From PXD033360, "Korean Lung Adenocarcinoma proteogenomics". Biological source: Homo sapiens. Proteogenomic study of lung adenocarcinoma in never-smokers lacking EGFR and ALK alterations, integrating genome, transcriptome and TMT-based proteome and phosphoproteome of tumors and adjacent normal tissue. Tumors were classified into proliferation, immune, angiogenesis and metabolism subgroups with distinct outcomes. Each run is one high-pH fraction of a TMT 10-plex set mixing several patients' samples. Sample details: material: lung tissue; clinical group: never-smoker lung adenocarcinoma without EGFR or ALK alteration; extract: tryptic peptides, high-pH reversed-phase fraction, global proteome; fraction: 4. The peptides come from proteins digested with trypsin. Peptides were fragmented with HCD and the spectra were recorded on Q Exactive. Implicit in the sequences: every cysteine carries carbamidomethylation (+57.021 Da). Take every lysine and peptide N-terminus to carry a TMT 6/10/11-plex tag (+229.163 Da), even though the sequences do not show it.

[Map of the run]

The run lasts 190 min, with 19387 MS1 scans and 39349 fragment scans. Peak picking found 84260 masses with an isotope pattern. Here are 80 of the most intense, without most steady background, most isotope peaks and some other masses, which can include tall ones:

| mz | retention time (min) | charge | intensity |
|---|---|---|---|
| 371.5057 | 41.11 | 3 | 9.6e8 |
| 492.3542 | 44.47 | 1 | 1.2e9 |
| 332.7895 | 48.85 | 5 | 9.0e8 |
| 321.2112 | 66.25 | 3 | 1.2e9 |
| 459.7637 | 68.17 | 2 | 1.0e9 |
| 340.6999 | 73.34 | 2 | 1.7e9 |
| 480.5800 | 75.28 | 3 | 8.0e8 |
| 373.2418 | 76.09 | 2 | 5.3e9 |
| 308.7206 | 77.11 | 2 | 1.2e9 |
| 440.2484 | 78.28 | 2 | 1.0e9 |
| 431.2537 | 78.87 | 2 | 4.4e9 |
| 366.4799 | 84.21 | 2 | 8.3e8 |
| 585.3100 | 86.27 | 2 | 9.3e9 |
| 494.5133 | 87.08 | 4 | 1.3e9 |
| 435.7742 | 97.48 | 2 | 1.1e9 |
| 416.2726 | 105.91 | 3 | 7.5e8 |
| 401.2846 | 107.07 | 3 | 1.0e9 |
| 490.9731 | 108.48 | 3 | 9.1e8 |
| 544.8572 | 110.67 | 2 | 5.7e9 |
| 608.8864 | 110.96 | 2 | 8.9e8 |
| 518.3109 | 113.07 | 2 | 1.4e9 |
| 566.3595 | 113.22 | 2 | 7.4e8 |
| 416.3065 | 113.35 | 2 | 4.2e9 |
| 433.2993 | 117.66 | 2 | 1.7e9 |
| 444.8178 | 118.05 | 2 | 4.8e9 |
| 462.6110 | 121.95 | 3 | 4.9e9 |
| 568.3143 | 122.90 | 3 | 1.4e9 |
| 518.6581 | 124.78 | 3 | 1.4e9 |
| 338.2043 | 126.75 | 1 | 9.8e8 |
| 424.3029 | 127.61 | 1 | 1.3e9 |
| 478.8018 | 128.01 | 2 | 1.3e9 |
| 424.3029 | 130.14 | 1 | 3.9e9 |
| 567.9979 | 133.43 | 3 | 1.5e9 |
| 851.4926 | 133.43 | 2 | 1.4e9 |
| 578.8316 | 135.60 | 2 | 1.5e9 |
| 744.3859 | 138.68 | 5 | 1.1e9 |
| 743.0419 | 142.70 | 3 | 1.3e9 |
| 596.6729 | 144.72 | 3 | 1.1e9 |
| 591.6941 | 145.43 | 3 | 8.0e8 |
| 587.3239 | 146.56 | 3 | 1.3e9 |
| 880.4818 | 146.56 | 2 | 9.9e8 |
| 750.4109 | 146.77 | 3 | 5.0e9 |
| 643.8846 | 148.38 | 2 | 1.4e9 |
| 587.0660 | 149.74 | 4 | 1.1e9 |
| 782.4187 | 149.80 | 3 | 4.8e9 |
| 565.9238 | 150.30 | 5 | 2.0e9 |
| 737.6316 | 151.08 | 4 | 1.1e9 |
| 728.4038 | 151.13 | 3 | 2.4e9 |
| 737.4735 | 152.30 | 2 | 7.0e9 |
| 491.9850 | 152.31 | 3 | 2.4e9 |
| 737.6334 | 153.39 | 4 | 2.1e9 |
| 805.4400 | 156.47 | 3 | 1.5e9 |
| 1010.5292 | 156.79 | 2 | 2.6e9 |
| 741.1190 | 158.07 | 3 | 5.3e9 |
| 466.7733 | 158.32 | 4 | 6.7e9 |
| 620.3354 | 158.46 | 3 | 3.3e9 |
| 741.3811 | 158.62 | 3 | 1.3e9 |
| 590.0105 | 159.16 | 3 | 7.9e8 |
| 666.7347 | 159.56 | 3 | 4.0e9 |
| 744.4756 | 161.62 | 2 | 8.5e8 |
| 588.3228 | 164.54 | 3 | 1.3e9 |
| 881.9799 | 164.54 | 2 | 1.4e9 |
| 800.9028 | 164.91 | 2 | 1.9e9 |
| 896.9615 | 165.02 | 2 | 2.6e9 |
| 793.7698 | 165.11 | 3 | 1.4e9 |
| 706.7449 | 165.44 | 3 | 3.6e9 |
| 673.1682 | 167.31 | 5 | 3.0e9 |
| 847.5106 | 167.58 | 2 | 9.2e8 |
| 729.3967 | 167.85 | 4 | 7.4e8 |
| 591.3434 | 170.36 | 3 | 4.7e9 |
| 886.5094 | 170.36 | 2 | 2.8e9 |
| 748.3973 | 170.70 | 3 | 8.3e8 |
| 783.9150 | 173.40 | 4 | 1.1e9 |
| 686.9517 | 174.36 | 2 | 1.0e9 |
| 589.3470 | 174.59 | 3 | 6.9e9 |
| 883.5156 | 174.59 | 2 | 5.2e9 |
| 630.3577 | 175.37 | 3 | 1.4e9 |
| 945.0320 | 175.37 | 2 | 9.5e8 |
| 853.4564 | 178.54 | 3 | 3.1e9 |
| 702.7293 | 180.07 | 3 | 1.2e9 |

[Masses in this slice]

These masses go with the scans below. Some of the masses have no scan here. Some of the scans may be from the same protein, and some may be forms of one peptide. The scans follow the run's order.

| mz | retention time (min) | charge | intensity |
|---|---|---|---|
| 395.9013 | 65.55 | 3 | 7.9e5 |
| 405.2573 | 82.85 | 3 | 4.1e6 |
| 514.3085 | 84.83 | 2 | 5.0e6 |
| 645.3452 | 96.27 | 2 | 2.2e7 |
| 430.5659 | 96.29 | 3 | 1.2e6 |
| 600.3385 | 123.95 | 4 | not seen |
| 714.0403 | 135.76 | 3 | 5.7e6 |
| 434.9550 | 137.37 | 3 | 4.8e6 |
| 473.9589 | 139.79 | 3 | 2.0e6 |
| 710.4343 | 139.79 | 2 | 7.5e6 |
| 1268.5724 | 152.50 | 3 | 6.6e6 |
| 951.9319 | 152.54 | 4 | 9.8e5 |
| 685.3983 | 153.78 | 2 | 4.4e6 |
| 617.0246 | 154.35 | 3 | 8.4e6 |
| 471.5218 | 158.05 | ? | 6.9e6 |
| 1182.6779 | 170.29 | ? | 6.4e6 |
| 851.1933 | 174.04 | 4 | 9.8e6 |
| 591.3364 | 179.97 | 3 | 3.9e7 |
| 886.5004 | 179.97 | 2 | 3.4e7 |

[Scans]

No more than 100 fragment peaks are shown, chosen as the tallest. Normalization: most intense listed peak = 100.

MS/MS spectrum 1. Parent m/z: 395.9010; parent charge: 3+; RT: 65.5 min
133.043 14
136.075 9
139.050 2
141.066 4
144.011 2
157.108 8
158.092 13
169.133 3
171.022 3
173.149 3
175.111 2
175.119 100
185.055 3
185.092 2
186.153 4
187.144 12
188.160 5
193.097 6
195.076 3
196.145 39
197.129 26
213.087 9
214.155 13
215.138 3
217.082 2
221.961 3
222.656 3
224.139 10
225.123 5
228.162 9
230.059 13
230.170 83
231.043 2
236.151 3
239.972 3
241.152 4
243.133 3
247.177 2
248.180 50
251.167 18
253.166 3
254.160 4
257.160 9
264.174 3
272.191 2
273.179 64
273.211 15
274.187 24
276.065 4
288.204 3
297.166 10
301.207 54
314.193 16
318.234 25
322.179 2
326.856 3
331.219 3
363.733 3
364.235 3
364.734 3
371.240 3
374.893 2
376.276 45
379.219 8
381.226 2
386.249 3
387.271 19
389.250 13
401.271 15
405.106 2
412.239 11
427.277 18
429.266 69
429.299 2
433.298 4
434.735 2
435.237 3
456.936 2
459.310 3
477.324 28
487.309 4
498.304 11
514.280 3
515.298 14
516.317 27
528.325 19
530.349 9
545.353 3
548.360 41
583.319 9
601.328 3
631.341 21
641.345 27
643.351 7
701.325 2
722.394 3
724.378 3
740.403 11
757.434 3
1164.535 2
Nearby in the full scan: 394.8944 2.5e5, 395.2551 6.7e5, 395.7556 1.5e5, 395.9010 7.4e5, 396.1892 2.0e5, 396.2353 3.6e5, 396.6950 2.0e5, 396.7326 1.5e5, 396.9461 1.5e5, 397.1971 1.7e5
Putative peptide: AQPDTLRR - very high
Matched peaks:
175.119,y1
230.170,tag ion
429.266,b2
273.179,y4++
301.207,b1
641.345,b4
528.325,y4-NH3
427.277,y3-NH3
314.193,y2-NH3
401.271,a2
273.211,a1
158.092,y1-NH3
412.239,b2-NH3
740.403,y6-NH3
583.319,internal-PDTLR
379.219,y6++
157.108,y1-H2O
643.351,y5-NH3
545.353,y4
331.219,y2
371.240,internal-TLR
222.656,y3++
757.434,y6
724.378,b5-H2O
264.174,y4-H2O++
434.735,y7-NH3++
322.179,y5-NH3++

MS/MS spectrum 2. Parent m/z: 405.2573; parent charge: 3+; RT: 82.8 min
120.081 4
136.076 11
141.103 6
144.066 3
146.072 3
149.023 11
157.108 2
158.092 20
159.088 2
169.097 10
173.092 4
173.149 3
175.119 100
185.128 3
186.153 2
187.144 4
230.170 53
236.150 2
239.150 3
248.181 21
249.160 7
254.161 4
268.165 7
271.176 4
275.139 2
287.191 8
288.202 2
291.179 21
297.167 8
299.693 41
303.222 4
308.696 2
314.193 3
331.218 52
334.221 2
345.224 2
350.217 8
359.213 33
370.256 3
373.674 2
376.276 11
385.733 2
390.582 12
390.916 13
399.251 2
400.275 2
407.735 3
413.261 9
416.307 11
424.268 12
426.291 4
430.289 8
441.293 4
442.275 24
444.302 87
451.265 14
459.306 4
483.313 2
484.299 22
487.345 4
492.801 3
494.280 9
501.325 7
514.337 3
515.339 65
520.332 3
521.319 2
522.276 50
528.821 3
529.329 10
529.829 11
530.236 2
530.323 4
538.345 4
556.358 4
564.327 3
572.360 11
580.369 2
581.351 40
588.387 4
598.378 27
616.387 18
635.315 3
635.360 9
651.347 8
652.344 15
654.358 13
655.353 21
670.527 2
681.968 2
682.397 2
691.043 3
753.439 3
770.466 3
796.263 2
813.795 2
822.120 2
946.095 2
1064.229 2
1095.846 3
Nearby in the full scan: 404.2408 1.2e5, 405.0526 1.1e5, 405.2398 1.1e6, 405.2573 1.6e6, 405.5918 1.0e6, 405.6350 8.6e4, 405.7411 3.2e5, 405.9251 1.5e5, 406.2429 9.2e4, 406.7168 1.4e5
Putative peptide: TLATPAVRR - very high
Matched peaks:
175.119,y1
444.302,b2
515.339,b3
230.170,tag ion
331.218,b1
299.693,y5++
581.351,y5-NH3
598.378,y5
442.275,y8++
484.299,y4-NH3
291.179,y5-NH3++
158.092,y1-NH3
616.387,b4
424.268,internal-PAVR
416.307,a2
169.097,internal-PA
413.261,y3-NH3
430.289,y3
350.217,y6++
268.165,internal-PAV
501.325,y4
141.103,internal-PA-CO
426.291,b2-H2O
173.092,internal-AT
303.222,a1
487.345,a3
753.439,y7-NH3
520.332,b8++
314.193,y2-NH3
185.128,internal-LA
770.466,y7
157.108,y1-H2O
682.397,y6-NH3
399.251,prec-H2O+++
483.313,y4-H2O
385.733,y7++

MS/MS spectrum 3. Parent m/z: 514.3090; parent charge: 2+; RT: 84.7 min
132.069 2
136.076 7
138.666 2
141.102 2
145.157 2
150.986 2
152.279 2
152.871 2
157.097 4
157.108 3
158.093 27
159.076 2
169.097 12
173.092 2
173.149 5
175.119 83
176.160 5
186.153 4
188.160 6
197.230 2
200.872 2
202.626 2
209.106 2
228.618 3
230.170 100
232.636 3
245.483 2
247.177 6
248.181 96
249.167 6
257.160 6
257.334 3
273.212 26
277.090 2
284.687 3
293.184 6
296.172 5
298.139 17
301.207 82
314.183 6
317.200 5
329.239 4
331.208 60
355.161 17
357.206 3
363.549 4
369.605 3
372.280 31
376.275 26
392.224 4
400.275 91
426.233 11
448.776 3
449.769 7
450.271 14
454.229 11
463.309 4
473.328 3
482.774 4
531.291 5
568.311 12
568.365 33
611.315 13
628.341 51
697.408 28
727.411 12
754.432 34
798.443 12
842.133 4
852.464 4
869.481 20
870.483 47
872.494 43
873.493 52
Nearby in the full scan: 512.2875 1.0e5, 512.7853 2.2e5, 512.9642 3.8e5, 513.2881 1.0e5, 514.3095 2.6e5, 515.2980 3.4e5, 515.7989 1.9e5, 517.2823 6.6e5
Putative peptide: AVPAEGVR - very high
Matched peaks:
230.170,tag ion
400.275,b2
175.119,y1
301.207,b1
331.208,y3
628.341,y6
754.432,b6
568.365,b4
372.280,a2
697.408,b5
158.093,y1-NH3
273.212,a1
298.139,internal-PAE
355.161,internal-PAEG
611.315,y6-NH3
169.097,internal-PA
727.411,y7
454.229,internal-PAEGV
314.183,y3-NH3
257.160,y2-NH3
531.291,y5
157.097,internal-GV
157.108,y1-H2O
141.102,internal-PA-CO

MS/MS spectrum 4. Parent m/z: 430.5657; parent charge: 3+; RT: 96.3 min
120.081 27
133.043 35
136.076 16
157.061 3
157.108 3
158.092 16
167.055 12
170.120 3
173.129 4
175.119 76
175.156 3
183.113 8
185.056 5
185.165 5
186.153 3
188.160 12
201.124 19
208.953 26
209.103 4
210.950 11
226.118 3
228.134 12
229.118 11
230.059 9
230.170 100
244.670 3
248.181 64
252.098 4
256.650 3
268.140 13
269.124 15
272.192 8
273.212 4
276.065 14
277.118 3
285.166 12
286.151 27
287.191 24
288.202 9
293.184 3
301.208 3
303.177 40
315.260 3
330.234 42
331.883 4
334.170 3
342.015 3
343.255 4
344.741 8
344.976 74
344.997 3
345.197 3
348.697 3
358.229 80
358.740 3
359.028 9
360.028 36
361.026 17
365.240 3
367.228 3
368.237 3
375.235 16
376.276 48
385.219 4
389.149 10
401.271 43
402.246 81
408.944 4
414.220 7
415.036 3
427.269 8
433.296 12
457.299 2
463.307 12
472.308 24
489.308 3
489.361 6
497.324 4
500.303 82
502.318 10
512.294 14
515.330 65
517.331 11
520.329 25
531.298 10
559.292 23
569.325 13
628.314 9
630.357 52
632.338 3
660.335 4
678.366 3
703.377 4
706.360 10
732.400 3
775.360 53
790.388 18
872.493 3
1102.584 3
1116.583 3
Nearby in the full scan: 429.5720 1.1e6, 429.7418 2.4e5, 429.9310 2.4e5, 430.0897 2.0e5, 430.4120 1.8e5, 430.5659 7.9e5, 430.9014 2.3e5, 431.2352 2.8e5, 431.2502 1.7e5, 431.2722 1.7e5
Putative peptide: GAAACDLVQR - very high
Matched peaks:
230.170,tag ion
500.303,b4
402.246,y3
358.229,b2
175.119,y1
515.330,y4
775.360,b6
630.357,y5
401.271,a3
330.234,a2
303.177,y2
133.043,imm(C(cam))
286.151,y2-NH3
472.308,a4
287.191,b1
201.124,internal-DL-CO
790.388,y6
158.092,y1-NH3
276.065,internal-CD
228.134,internal-VQ
285.166,y2-H2O
229.118,internal-DL
389.149,internal-CDL
385.219,y3-NH3
660.335,b5
632.338,a5
157.108,y1-H2O

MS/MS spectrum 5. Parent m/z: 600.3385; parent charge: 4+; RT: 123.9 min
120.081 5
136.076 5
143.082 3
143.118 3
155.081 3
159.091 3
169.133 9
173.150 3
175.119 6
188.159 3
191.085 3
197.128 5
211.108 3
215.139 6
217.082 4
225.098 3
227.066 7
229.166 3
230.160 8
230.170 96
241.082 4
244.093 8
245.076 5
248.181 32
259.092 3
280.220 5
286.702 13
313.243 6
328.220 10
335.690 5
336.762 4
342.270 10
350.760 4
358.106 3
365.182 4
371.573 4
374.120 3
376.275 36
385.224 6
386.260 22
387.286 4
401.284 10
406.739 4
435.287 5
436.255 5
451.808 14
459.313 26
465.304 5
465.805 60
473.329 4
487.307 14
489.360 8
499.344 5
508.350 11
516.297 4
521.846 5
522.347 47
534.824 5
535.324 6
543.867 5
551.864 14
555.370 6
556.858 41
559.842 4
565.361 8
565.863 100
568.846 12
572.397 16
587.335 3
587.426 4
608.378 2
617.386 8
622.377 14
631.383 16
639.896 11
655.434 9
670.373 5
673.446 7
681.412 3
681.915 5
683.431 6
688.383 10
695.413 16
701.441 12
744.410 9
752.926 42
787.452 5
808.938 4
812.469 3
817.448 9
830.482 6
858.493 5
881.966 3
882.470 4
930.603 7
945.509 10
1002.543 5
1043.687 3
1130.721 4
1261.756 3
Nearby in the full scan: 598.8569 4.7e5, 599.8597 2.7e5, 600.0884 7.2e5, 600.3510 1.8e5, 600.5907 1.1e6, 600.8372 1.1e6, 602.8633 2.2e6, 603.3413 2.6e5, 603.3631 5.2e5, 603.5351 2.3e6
Putative peptide: KLTELSMQDEELM[Oxidation]K - high
Matched peaks:
565.863,b6++
230.170,tag ion
465.805,b4++
522.347,b5++
752.926,b9++
556.858,b6-H2O++
376.275,y1
459.313,y2-CH4SO
695.413,b8++
572.397,y3-CH4SO
631.383,b7++
622.377,b7-H2O++
701.441,y4-CH4SO
945.509,y6-CH4SO
401.284,b3++
817.448,b10++
744.410,b9-NH3++
244.093,internal-QD
930.603,b4
227.066,internal-DE-H2O
215.139,internal-LT
830.482,y5-CH4SO
197.128,internal-LT-H2O
245.076,internal-DE
882.470,b11++ iso1
241.082,internal-EE-H2O
1130.721,b6
808.938,b10-NH3++
350.760,b2++
217.082,internal-DE-CO
587.426,b1
1261.756,b7
881.966,b11++
259.092,internal-EE
1043.687,b5
374.120,internal-DEE

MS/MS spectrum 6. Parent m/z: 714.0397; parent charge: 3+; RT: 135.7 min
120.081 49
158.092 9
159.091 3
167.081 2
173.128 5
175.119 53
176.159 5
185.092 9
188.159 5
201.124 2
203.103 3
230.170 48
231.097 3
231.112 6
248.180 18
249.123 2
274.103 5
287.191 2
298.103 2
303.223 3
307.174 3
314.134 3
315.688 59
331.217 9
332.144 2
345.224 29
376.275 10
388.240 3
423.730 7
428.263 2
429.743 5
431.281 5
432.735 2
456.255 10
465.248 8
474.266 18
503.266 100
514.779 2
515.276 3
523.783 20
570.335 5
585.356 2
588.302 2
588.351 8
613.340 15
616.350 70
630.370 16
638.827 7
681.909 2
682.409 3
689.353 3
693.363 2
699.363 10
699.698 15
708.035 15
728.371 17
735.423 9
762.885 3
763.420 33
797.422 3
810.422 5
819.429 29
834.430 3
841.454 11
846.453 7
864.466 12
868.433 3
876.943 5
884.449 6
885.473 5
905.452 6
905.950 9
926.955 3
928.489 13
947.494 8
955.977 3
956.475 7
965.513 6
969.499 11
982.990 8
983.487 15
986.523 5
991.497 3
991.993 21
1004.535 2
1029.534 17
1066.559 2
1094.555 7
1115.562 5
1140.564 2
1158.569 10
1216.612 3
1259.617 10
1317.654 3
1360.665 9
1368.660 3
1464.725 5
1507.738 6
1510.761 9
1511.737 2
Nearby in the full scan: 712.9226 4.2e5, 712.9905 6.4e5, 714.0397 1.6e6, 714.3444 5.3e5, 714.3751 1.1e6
Putative peptide: TGDIFTTETSIDREGLR - very high
Matched peaks:
503.266,b3
616.350,b4
315.688,y5++
175.119,y1
120.081,imm(F)
230.170,tag ion
763.420,b5
345.224,y3
819.429,y14++
523.783,y9++
474.266,y4
728.371,y6-NH3
1029.534,y9-NH3
630.370,y5
613.340,y5-NH3
708.035,prec-H2O+++
928.489,y8-NH3
864.466,b6
841.454,y7-NH3
1259.617,y11-NH3
1158.569,y10-NH3
456.255,y4-H2O
1360.665,y12-NH3
735.423,a5
158.092,y1-NH3
185.092,internal-TT-H2O
331.217,b1
905.950,y16++ iso1
588.351,a4
846.453,b6-H2O
1094.555,b8
638.827,y11++
231.112,internal-FT-H2O
905.452,y16++
965.513,b7
1507.738,y13-NH3
173.128,internal-SI-CO
429.743,y7++
876.943,y15++
810.422,y14-H2O++
762.885,y13++
926.955,b15++
231.097,internal-TE
689.353,y12++
388.240,b2
203.103,internal-TT
307.174,y5-NH3++
515.276,y9-H2O++ iso1
303.223,a1
868.433,y15-NH3++
314.134,internal-TTE-H2O
514.779,y9-H2O++
332.144,internal-TTE
1066.559,a8
588.302,y10++
249.123,internal-FT
201.124,internal-SI

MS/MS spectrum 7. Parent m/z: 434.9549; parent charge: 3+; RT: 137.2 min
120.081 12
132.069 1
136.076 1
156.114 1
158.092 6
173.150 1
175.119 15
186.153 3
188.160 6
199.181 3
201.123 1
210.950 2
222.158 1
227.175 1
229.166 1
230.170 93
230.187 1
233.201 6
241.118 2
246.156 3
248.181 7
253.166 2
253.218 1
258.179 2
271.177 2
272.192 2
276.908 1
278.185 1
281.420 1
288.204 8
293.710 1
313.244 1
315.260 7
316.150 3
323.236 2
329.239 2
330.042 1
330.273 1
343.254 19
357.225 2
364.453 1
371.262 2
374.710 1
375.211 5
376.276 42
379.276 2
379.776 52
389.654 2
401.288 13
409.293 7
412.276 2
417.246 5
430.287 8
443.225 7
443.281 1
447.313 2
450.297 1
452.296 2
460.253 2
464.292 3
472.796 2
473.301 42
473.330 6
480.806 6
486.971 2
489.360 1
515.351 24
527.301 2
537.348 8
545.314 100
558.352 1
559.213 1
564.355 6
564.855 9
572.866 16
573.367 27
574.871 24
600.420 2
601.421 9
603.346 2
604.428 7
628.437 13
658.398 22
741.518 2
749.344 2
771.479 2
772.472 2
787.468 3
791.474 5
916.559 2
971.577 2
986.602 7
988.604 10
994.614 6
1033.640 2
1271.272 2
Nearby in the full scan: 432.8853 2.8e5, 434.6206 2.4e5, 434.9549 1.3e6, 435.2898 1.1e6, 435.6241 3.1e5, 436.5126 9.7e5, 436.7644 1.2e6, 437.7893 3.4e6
Putative peptide: LSDLLRK - low; alternatively LSDLIRK - low
Matched peaks (top candidate):
545.314,b3
230.170,tag ion
379.776,y4++
376.276,y1
515.351,y2-NH3
658.398,b4
343.254,b1
628.437,y3-NH3
430.287,b2
315.260,a1
480.806,y6++
316.150,internal-SDL
199.181,internal-LL-CO
464.292,b6++
323.236,y3++
771.479,b5
371.262,y4-NH3++
258.179,y2-NH3++
412.276,b2-H2O
741.518,y4-NH3
527.301,b3-H2O
227.175,internal-LL

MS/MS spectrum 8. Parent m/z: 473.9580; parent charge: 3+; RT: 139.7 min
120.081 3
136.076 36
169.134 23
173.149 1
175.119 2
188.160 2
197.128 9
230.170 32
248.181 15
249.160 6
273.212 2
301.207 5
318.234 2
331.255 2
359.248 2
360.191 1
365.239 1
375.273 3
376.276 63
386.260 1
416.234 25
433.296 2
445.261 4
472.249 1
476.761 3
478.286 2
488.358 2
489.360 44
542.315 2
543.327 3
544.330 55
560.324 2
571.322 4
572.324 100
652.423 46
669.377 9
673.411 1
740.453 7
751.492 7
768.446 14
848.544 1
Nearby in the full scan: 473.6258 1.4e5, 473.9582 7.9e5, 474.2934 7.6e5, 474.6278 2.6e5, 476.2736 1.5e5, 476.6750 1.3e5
Putative peptide: ADGVPVYLK - very high
Matched peaks:
572.324,b4
376.276,y1
544.330,a4
652.423,y3
489.360,y2
136.076,imm(Y)
230.170,tag ion
416.234,b2
169.134,internal-VP-CO
768.446,b6
669.377,b5
197.128,internal-VP
740.453,a6
751.492,y4
301.207,b1
445.261,a3
359.248,y1-NH3
273.212,a1
848.544,y5
360.191,internal-PVY

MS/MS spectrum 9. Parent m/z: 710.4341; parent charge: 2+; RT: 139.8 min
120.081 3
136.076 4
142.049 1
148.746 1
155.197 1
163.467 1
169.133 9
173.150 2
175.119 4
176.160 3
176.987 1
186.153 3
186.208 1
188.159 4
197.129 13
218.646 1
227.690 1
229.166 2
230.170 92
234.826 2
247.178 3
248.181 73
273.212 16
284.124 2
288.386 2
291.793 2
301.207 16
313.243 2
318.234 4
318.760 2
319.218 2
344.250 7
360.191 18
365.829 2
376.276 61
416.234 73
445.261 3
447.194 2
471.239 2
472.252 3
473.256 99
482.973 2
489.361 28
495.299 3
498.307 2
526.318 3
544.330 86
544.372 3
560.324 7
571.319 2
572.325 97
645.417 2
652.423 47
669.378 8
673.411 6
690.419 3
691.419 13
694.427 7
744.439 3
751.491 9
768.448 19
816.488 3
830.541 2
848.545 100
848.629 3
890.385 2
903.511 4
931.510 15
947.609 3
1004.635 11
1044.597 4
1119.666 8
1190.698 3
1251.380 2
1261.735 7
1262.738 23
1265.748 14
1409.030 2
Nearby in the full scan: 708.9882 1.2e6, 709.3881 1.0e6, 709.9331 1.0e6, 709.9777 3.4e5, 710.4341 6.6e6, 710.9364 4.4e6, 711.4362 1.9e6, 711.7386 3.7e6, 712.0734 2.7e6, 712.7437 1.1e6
Same neutral mass as scan 8, at another charge and at about the same time. The peaks in common include that scan's b4, b5, b6, y1, y2, y3, y4 and y5.
Putative peptide: ADGVPVYLK - very high
Matched peaks:
848.545,y5
473.256,b3
572.325,b4
230.170,tag ion
544.330,a4
416.234,b2
376.276,y1
652.423,y3
489.361,y2
768.448,b6
360.191,internal-PVY
273.212,a1
301.207,b1
931.510,b7
197.129,internal-VP
1004.635,y7
169.133,internal-VP-CO
751.491,y4
669.378,b5
1119.666,y8
136.076,imm(Y)
903.511,a7
1044.597,b8
445.261,a3
947.609,y6

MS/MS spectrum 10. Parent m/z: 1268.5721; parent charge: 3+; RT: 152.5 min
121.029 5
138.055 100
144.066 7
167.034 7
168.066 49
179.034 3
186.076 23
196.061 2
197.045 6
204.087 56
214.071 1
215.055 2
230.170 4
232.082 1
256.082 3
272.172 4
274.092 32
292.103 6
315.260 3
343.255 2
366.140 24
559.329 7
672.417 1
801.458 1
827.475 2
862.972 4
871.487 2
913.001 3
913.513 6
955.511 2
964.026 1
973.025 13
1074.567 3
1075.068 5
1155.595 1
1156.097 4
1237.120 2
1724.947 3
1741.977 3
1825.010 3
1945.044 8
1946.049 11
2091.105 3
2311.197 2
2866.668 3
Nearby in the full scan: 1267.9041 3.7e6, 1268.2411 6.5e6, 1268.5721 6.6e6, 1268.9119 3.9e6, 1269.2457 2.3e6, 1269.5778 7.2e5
Putative peptide: ITDIEN[Glycan:HexNAc4Hex5Fuc1NeuAc1]GSLANIPR at M+2 - high
Matched peaks:
138.055,HexNAc fragment
204.087,HexNAc
168.066,HexNAc-2H2O
274.092,NeuAc-H2O
366.140,HexHexNAc
186.076,HexNAc-H2O
973.025,Y1++
1946.049,Y1 iso1
1945.044,Y1
559.329,b3
144.066,HexNAc fragment
292.103,NeuAc
1075.068,Y2++ iso1
272.172,y2
230.170,tag ion
1741.977,Y0
1074.567,Y2++
315.260,a1
2091.105,Y1+Fuc
343.255,b1
871.487,Y0++
827.475,y8
801.458,b5
672.417,b4

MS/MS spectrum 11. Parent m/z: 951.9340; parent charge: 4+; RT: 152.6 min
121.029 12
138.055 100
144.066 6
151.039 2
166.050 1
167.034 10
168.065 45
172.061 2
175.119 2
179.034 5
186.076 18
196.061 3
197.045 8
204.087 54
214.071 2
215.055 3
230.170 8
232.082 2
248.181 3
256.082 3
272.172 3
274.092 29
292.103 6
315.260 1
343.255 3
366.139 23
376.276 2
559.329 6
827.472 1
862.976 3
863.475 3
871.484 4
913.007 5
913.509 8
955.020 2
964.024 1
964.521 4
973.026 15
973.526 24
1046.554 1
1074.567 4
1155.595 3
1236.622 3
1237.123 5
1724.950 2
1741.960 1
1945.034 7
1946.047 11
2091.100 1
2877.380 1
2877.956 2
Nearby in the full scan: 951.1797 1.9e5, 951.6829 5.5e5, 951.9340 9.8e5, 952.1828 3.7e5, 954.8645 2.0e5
Putative peptide: ITDIENGSLANIPR, glycosylated (about 2061 Da of glycan, composition uncertain), taking the precursor as the M+2 isotope peak - high
Matched peaks:
138.055,HexNAc fragment
204.087,HexNAc
168.065,HexNAc-2H2O
973.526,Y1++ iso1
366.139,HexHexNAc
186.076,HexNAc-H2O
973.026,Y1++
1946.047,Y1 iso1
230.170,tag ion
1945.034,Y1
144.066,HexNAc fragment
559.329,b3
1237.123,Y4++ iso1
1074.567,Y2++
871.484,Y0++
343.255,b1
272.172,y2
1236.622,Y4++
175.119,y1
827.472,y8
2091.100,Y1+Fuc
1741.960,Y0
315.260,a1

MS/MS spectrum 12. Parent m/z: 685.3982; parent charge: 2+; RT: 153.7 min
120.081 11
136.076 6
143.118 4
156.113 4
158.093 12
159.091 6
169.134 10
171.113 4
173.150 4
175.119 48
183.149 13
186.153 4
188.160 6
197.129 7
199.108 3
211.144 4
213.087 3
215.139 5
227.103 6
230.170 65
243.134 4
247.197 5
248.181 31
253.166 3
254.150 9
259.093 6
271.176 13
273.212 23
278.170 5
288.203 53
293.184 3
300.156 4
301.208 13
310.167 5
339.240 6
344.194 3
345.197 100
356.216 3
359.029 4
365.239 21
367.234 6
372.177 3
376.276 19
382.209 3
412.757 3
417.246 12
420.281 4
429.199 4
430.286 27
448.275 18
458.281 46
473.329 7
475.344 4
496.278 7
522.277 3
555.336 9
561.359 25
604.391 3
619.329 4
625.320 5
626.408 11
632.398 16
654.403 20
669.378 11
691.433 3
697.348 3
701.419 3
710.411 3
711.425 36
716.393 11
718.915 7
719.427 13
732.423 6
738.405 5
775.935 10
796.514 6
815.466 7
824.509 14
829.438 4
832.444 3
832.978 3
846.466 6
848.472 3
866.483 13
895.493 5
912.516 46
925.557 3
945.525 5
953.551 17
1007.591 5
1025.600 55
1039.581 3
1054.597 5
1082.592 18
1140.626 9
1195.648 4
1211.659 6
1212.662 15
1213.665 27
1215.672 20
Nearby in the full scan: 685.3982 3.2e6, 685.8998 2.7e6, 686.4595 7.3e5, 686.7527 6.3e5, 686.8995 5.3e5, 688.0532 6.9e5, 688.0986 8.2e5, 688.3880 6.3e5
Putative peptide: DLPVGLEELR - very high
Matched peaks:
345.197,b1
230.170,tag ion
1025.600,y9
288.203,y2
175.119,y1
912.516,y8
458.281,b2
711.425,b5
430.286,a2
654.403,b4
1082.592,b8
953.551,b7
824.509,b6
183.149,internal-LP-CO
271.176,y2-NH3
158.093,y1-NH3
417.246,y3
626.408,a4
716.393,y6
169.134,internal-PV-CO
254.150,internal-PVG
555.336,b3
496.278,internal-PVGLE
197.129,internal-PV
815.466,y7
367.234,internal-LPVG
259.093,internal-EE
796.514,a6
215.139,internal-LE-CO
625.320,internal-PVGLEE
895.493,y8-NH3
1007.591,y9-H2O
1054.597,a8
211.144,internal-LP
171.113,internal-GL
429.199,internal-GLEE
143.118,internal-GL-CO
300.156,internal-GLE
243.134,internal-LE
372.177,internal-LEE
925.557,a7

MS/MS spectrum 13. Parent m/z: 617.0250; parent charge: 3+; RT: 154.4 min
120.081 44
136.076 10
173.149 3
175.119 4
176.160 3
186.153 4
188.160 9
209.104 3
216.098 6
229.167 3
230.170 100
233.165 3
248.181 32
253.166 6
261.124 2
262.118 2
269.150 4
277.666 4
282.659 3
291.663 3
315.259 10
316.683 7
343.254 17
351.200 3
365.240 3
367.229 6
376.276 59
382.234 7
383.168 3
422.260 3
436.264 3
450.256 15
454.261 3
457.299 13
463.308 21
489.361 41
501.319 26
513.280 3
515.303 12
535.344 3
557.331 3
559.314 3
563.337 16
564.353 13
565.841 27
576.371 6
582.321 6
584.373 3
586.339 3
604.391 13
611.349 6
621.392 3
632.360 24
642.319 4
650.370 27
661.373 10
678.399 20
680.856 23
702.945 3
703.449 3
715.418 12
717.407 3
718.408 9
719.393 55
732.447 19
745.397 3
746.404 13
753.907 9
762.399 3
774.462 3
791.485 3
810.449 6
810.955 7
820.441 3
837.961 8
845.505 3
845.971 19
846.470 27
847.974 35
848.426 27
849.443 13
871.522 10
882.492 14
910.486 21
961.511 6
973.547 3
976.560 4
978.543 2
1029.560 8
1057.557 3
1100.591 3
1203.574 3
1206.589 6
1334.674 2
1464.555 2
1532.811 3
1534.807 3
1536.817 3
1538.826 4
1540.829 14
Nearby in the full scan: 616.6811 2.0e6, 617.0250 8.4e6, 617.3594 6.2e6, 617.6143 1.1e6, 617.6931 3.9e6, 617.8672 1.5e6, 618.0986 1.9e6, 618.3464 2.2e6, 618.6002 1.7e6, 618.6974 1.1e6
Putative peptide: LNFDELRQDLK - very high
Matched peaks:
230.170,tag ion
376.276,y1
719.393,b4
120.081,imm(F)
489.361,y2
565.841,y7++
501.319,y6++
680.856,b9++
732.447,y4
343.254,b1
457.299,b2
604.391,y3
715.418,y4-NH3
315.259,a1
871.522,y5-NH3
753.907,y10++
576.371,a3
611.349,prec-NH3+++
961.511,b6
513.280,internal-LRQD
559.314,b7++
1100.591,b7-NH3
557.331,y7-NH3++
745.397,y10-NH3++
436.264,y5-NH3++

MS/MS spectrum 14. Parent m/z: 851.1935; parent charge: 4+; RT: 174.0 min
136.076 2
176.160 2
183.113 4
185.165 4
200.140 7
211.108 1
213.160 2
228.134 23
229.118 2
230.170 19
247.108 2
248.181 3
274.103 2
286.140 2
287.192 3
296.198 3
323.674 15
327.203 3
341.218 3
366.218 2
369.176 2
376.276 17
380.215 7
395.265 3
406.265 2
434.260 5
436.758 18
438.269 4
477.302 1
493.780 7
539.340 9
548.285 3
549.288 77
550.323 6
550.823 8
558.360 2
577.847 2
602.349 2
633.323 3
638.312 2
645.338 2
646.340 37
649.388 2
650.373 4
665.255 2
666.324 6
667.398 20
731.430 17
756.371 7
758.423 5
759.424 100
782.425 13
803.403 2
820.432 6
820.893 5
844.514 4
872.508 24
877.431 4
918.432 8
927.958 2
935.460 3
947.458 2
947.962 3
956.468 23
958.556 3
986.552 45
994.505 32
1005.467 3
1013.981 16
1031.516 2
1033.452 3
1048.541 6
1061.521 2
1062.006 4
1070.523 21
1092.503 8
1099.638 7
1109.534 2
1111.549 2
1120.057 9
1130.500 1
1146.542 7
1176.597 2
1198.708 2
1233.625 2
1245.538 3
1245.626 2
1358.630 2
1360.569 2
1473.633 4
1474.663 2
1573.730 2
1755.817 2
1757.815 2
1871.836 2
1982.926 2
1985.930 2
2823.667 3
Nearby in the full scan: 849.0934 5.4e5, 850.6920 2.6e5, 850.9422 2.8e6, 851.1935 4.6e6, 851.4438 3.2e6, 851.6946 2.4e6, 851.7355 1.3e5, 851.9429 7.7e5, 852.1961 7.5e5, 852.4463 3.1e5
Putative peptide: GFDPLLNLVLDGTIEYM[Oxidation]RDPDDQYK - high
Matched peaks:
759.424,b5
549.288,b3
986.552,b7
646.340,b4
994.505,y6
872.508,b6
228.134,internal-LN
667.398,y3
230.170,tag ion
731.430,a5
376.276,y1
782.425,y4
539.340,y2
1092.503,y7-NH3
1099.638,b8
200.140,internal-LN-CO
434.260,b2
185.165,internal-LV-CO
844.514,a6
650.373,y3-NH3
438.269,internal-PLLN
633.323,y8++
341.218,internal-LLN
327.203,internal-NLV
958.556,a7
287.192,b1
1198.708,b9
406.265,a2
649.388,y3-H2O
213.160,internal-LV
229.118,internal-LD
274.103,internal-DGT
286.140,internal-LDG
136.076,imm(Y)
1109.534,y7

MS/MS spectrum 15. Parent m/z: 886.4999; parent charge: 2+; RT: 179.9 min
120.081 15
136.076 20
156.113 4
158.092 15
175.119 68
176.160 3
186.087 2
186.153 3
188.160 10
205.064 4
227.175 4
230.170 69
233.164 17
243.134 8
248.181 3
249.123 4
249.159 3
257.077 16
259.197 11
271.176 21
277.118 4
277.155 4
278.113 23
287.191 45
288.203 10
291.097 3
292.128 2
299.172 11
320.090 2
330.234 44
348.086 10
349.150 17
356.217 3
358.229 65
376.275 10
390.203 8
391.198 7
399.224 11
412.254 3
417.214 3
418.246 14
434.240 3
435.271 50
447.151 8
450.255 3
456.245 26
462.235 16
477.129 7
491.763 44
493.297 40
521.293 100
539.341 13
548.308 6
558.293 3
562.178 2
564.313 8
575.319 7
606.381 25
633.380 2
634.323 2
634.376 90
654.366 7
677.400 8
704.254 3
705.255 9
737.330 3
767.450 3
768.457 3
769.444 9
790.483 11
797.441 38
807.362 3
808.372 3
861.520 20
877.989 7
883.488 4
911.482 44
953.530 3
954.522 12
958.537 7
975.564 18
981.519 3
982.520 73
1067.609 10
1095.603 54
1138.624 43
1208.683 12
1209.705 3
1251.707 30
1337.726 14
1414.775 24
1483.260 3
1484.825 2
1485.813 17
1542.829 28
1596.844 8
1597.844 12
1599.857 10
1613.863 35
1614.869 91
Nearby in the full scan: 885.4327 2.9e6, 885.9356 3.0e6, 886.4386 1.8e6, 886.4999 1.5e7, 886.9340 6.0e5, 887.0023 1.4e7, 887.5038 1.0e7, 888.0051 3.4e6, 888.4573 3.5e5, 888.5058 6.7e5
Putative peptide: GAYIYNALIEFIR - very high
Matched peaks:
521.293,b3
634.376,b4
982.520,b7
230.170,tag ion
175.119,y1
358.229,b2
1095.603,b8
435.271,y3
287.191,b1
911.482,b6
330.234,a2
1138.624,y9
493.297,a3
797.441,b5
1251.707,y10
606.381,a4
1414.775,y11
278.113,internal-YN
271.176,y2-NH3
136.076,imm(Y)
861.520,y7
975.564,y8
349.150,internal-YNA
1485.813,y12
462.235,internal-IYNA
158.092,y1-NH3
120.081,imm(F)
1337.726,b10
418.246,y3-NH3
1208.683,b9
954.522,a7
259.197,a1
299.172,internal-NAL
790.483,y6
288.203,y2
1067.609,a8
769.444,a5
390.203,internal-IEF
243.134,internal-IE
677.400,y5
564.313,y4
958.537,y8-NH3
877.989,prec-NH3++
391.198,internal-IYN
227.175,internal-LI
277.118,internal-EF
883.488,a6
277.155,internal-YI
249.123,internal-EF-CO
356.217,internal-LIE
412.254,internal-NALI
249.159,internal-YI-CO
186.087,internal-NA

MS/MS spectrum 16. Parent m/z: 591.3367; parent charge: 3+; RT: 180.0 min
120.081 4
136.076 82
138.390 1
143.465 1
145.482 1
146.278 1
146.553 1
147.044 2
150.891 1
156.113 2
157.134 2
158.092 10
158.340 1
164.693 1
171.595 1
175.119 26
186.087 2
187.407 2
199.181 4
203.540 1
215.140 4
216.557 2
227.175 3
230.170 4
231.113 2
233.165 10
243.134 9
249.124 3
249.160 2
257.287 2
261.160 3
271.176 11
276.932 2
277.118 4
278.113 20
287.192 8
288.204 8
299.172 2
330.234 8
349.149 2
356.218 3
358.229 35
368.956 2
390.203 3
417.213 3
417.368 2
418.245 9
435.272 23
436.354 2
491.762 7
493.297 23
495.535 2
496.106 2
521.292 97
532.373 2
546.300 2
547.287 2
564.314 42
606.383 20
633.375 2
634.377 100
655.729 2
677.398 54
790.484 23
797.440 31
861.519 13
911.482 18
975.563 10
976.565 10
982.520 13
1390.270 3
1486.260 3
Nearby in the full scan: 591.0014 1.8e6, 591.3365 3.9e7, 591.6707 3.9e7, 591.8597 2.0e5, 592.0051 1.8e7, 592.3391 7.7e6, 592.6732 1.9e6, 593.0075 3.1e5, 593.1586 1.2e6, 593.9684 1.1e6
Same neutral mass as scan 15, at another charge and at about the same time. Shared peaks include scan 15's y1, y2, y3, y4, y5, y6, y7 and y8.
Putative peptide: GAYIYNALIEFIR - very high
Matched peaks:
634.377,b4
521.292,b3
136.076,imm(Y)
677.398,y5
564.314,y4
358.229,b2
797.440,b5
175.119,y1
435.272,y3
790.484,y6
493.297,a3
606.383,a4
278.113,internal-YN
911.482,b6
861.519,y7
982.520,b7
271.176,y2-NH3
158.092,y1-NH3
976.565,y8 iso1
975.563,y8
233.165,internal-FI-CO
418.245,y3-NH3
243.134,internal-IE
330.234,a2
287.192,b1
288.204,y2
277.118,internal-EF
230.170,tag ion
215.140,internal-IE-CO
120.081,imm(F)
199.181,internal-LI-CO
227.175,internal-LI
390.203,internal-IEF
249.124,internal-EF-CO
261.160,internal-FI
356.218,internal-LIE
547.287,y4-NH3
186.087,internal-NA
349.149,internal-YNA
546.300,y4-H2O
299.172,internal-NAL

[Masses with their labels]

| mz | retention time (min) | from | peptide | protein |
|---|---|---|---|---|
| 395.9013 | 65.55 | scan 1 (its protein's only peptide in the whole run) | AQPDTLRR | RHOG (rests on one peptide) |
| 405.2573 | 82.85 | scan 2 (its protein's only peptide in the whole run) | TLATPAVRR | DBT (rests on one peptide) |
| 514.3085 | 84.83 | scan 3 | AVPAEGVR | MOGS |
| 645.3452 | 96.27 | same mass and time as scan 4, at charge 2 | GAAACDLVQR | ALDH16A1 |
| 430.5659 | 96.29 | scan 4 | GAAACDLVQR | ALDH16A1 |
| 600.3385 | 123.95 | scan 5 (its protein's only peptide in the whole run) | KLTELSMQDEELM[Oxidation]K | TIMM10 (rests on one peptide) |
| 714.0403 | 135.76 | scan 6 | TGDIFTTETSIDREGLR | PCDH1 |
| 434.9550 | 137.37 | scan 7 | LSDLLRK (I or L uncertain) | PKD2 (or a close relative) |
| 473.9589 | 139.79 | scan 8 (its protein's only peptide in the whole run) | ADGVPVYLK | COX7A2L (rests on one peptide) |
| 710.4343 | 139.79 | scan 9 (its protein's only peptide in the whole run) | ADGVPVYLK | COX7A2L (rests on one peptide) |
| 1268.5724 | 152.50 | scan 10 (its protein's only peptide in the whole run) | ITDIEN[Glycan:HexNAc4Hex5Fuc1NeuAc1]GSLANIPR at M+2 | ASPN (rests on one peptide) |
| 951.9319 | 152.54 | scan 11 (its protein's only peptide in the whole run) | ITDIENGSLANIPR plus an N-glycan near 2061 Da; its composition is open, taking the precursor as the M+2 isotope peak | ASPN (rests on one peptide) |
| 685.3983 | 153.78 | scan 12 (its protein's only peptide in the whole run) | DLPVGLEELR | KDM5C (or a close relative) (rests on one peptide) |
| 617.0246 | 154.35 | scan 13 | LNFDELRQDLK | PKD2 |
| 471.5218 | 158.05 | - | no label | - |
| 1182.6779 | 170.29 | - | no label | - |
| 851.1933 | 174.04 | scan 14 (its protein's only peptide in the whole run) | GFDPLLNLVLDGTIEYM[Oxidation]RDPDDQYK | LSM7 (rests on one peptide) |
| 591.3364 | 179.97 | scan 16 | GAYIYNALIEFIR | TARS1 |
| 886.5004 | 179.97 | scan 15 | GAYIYNALIEFIR | TARS1 |

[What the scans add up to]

- Scans 7 and 13: 2 peptides of Polycystin-2 (PKD2, Q13563). These scans cover residues 700-706 and 736-746 of its 968 residues. 1 of the peptides could also come from a close relative.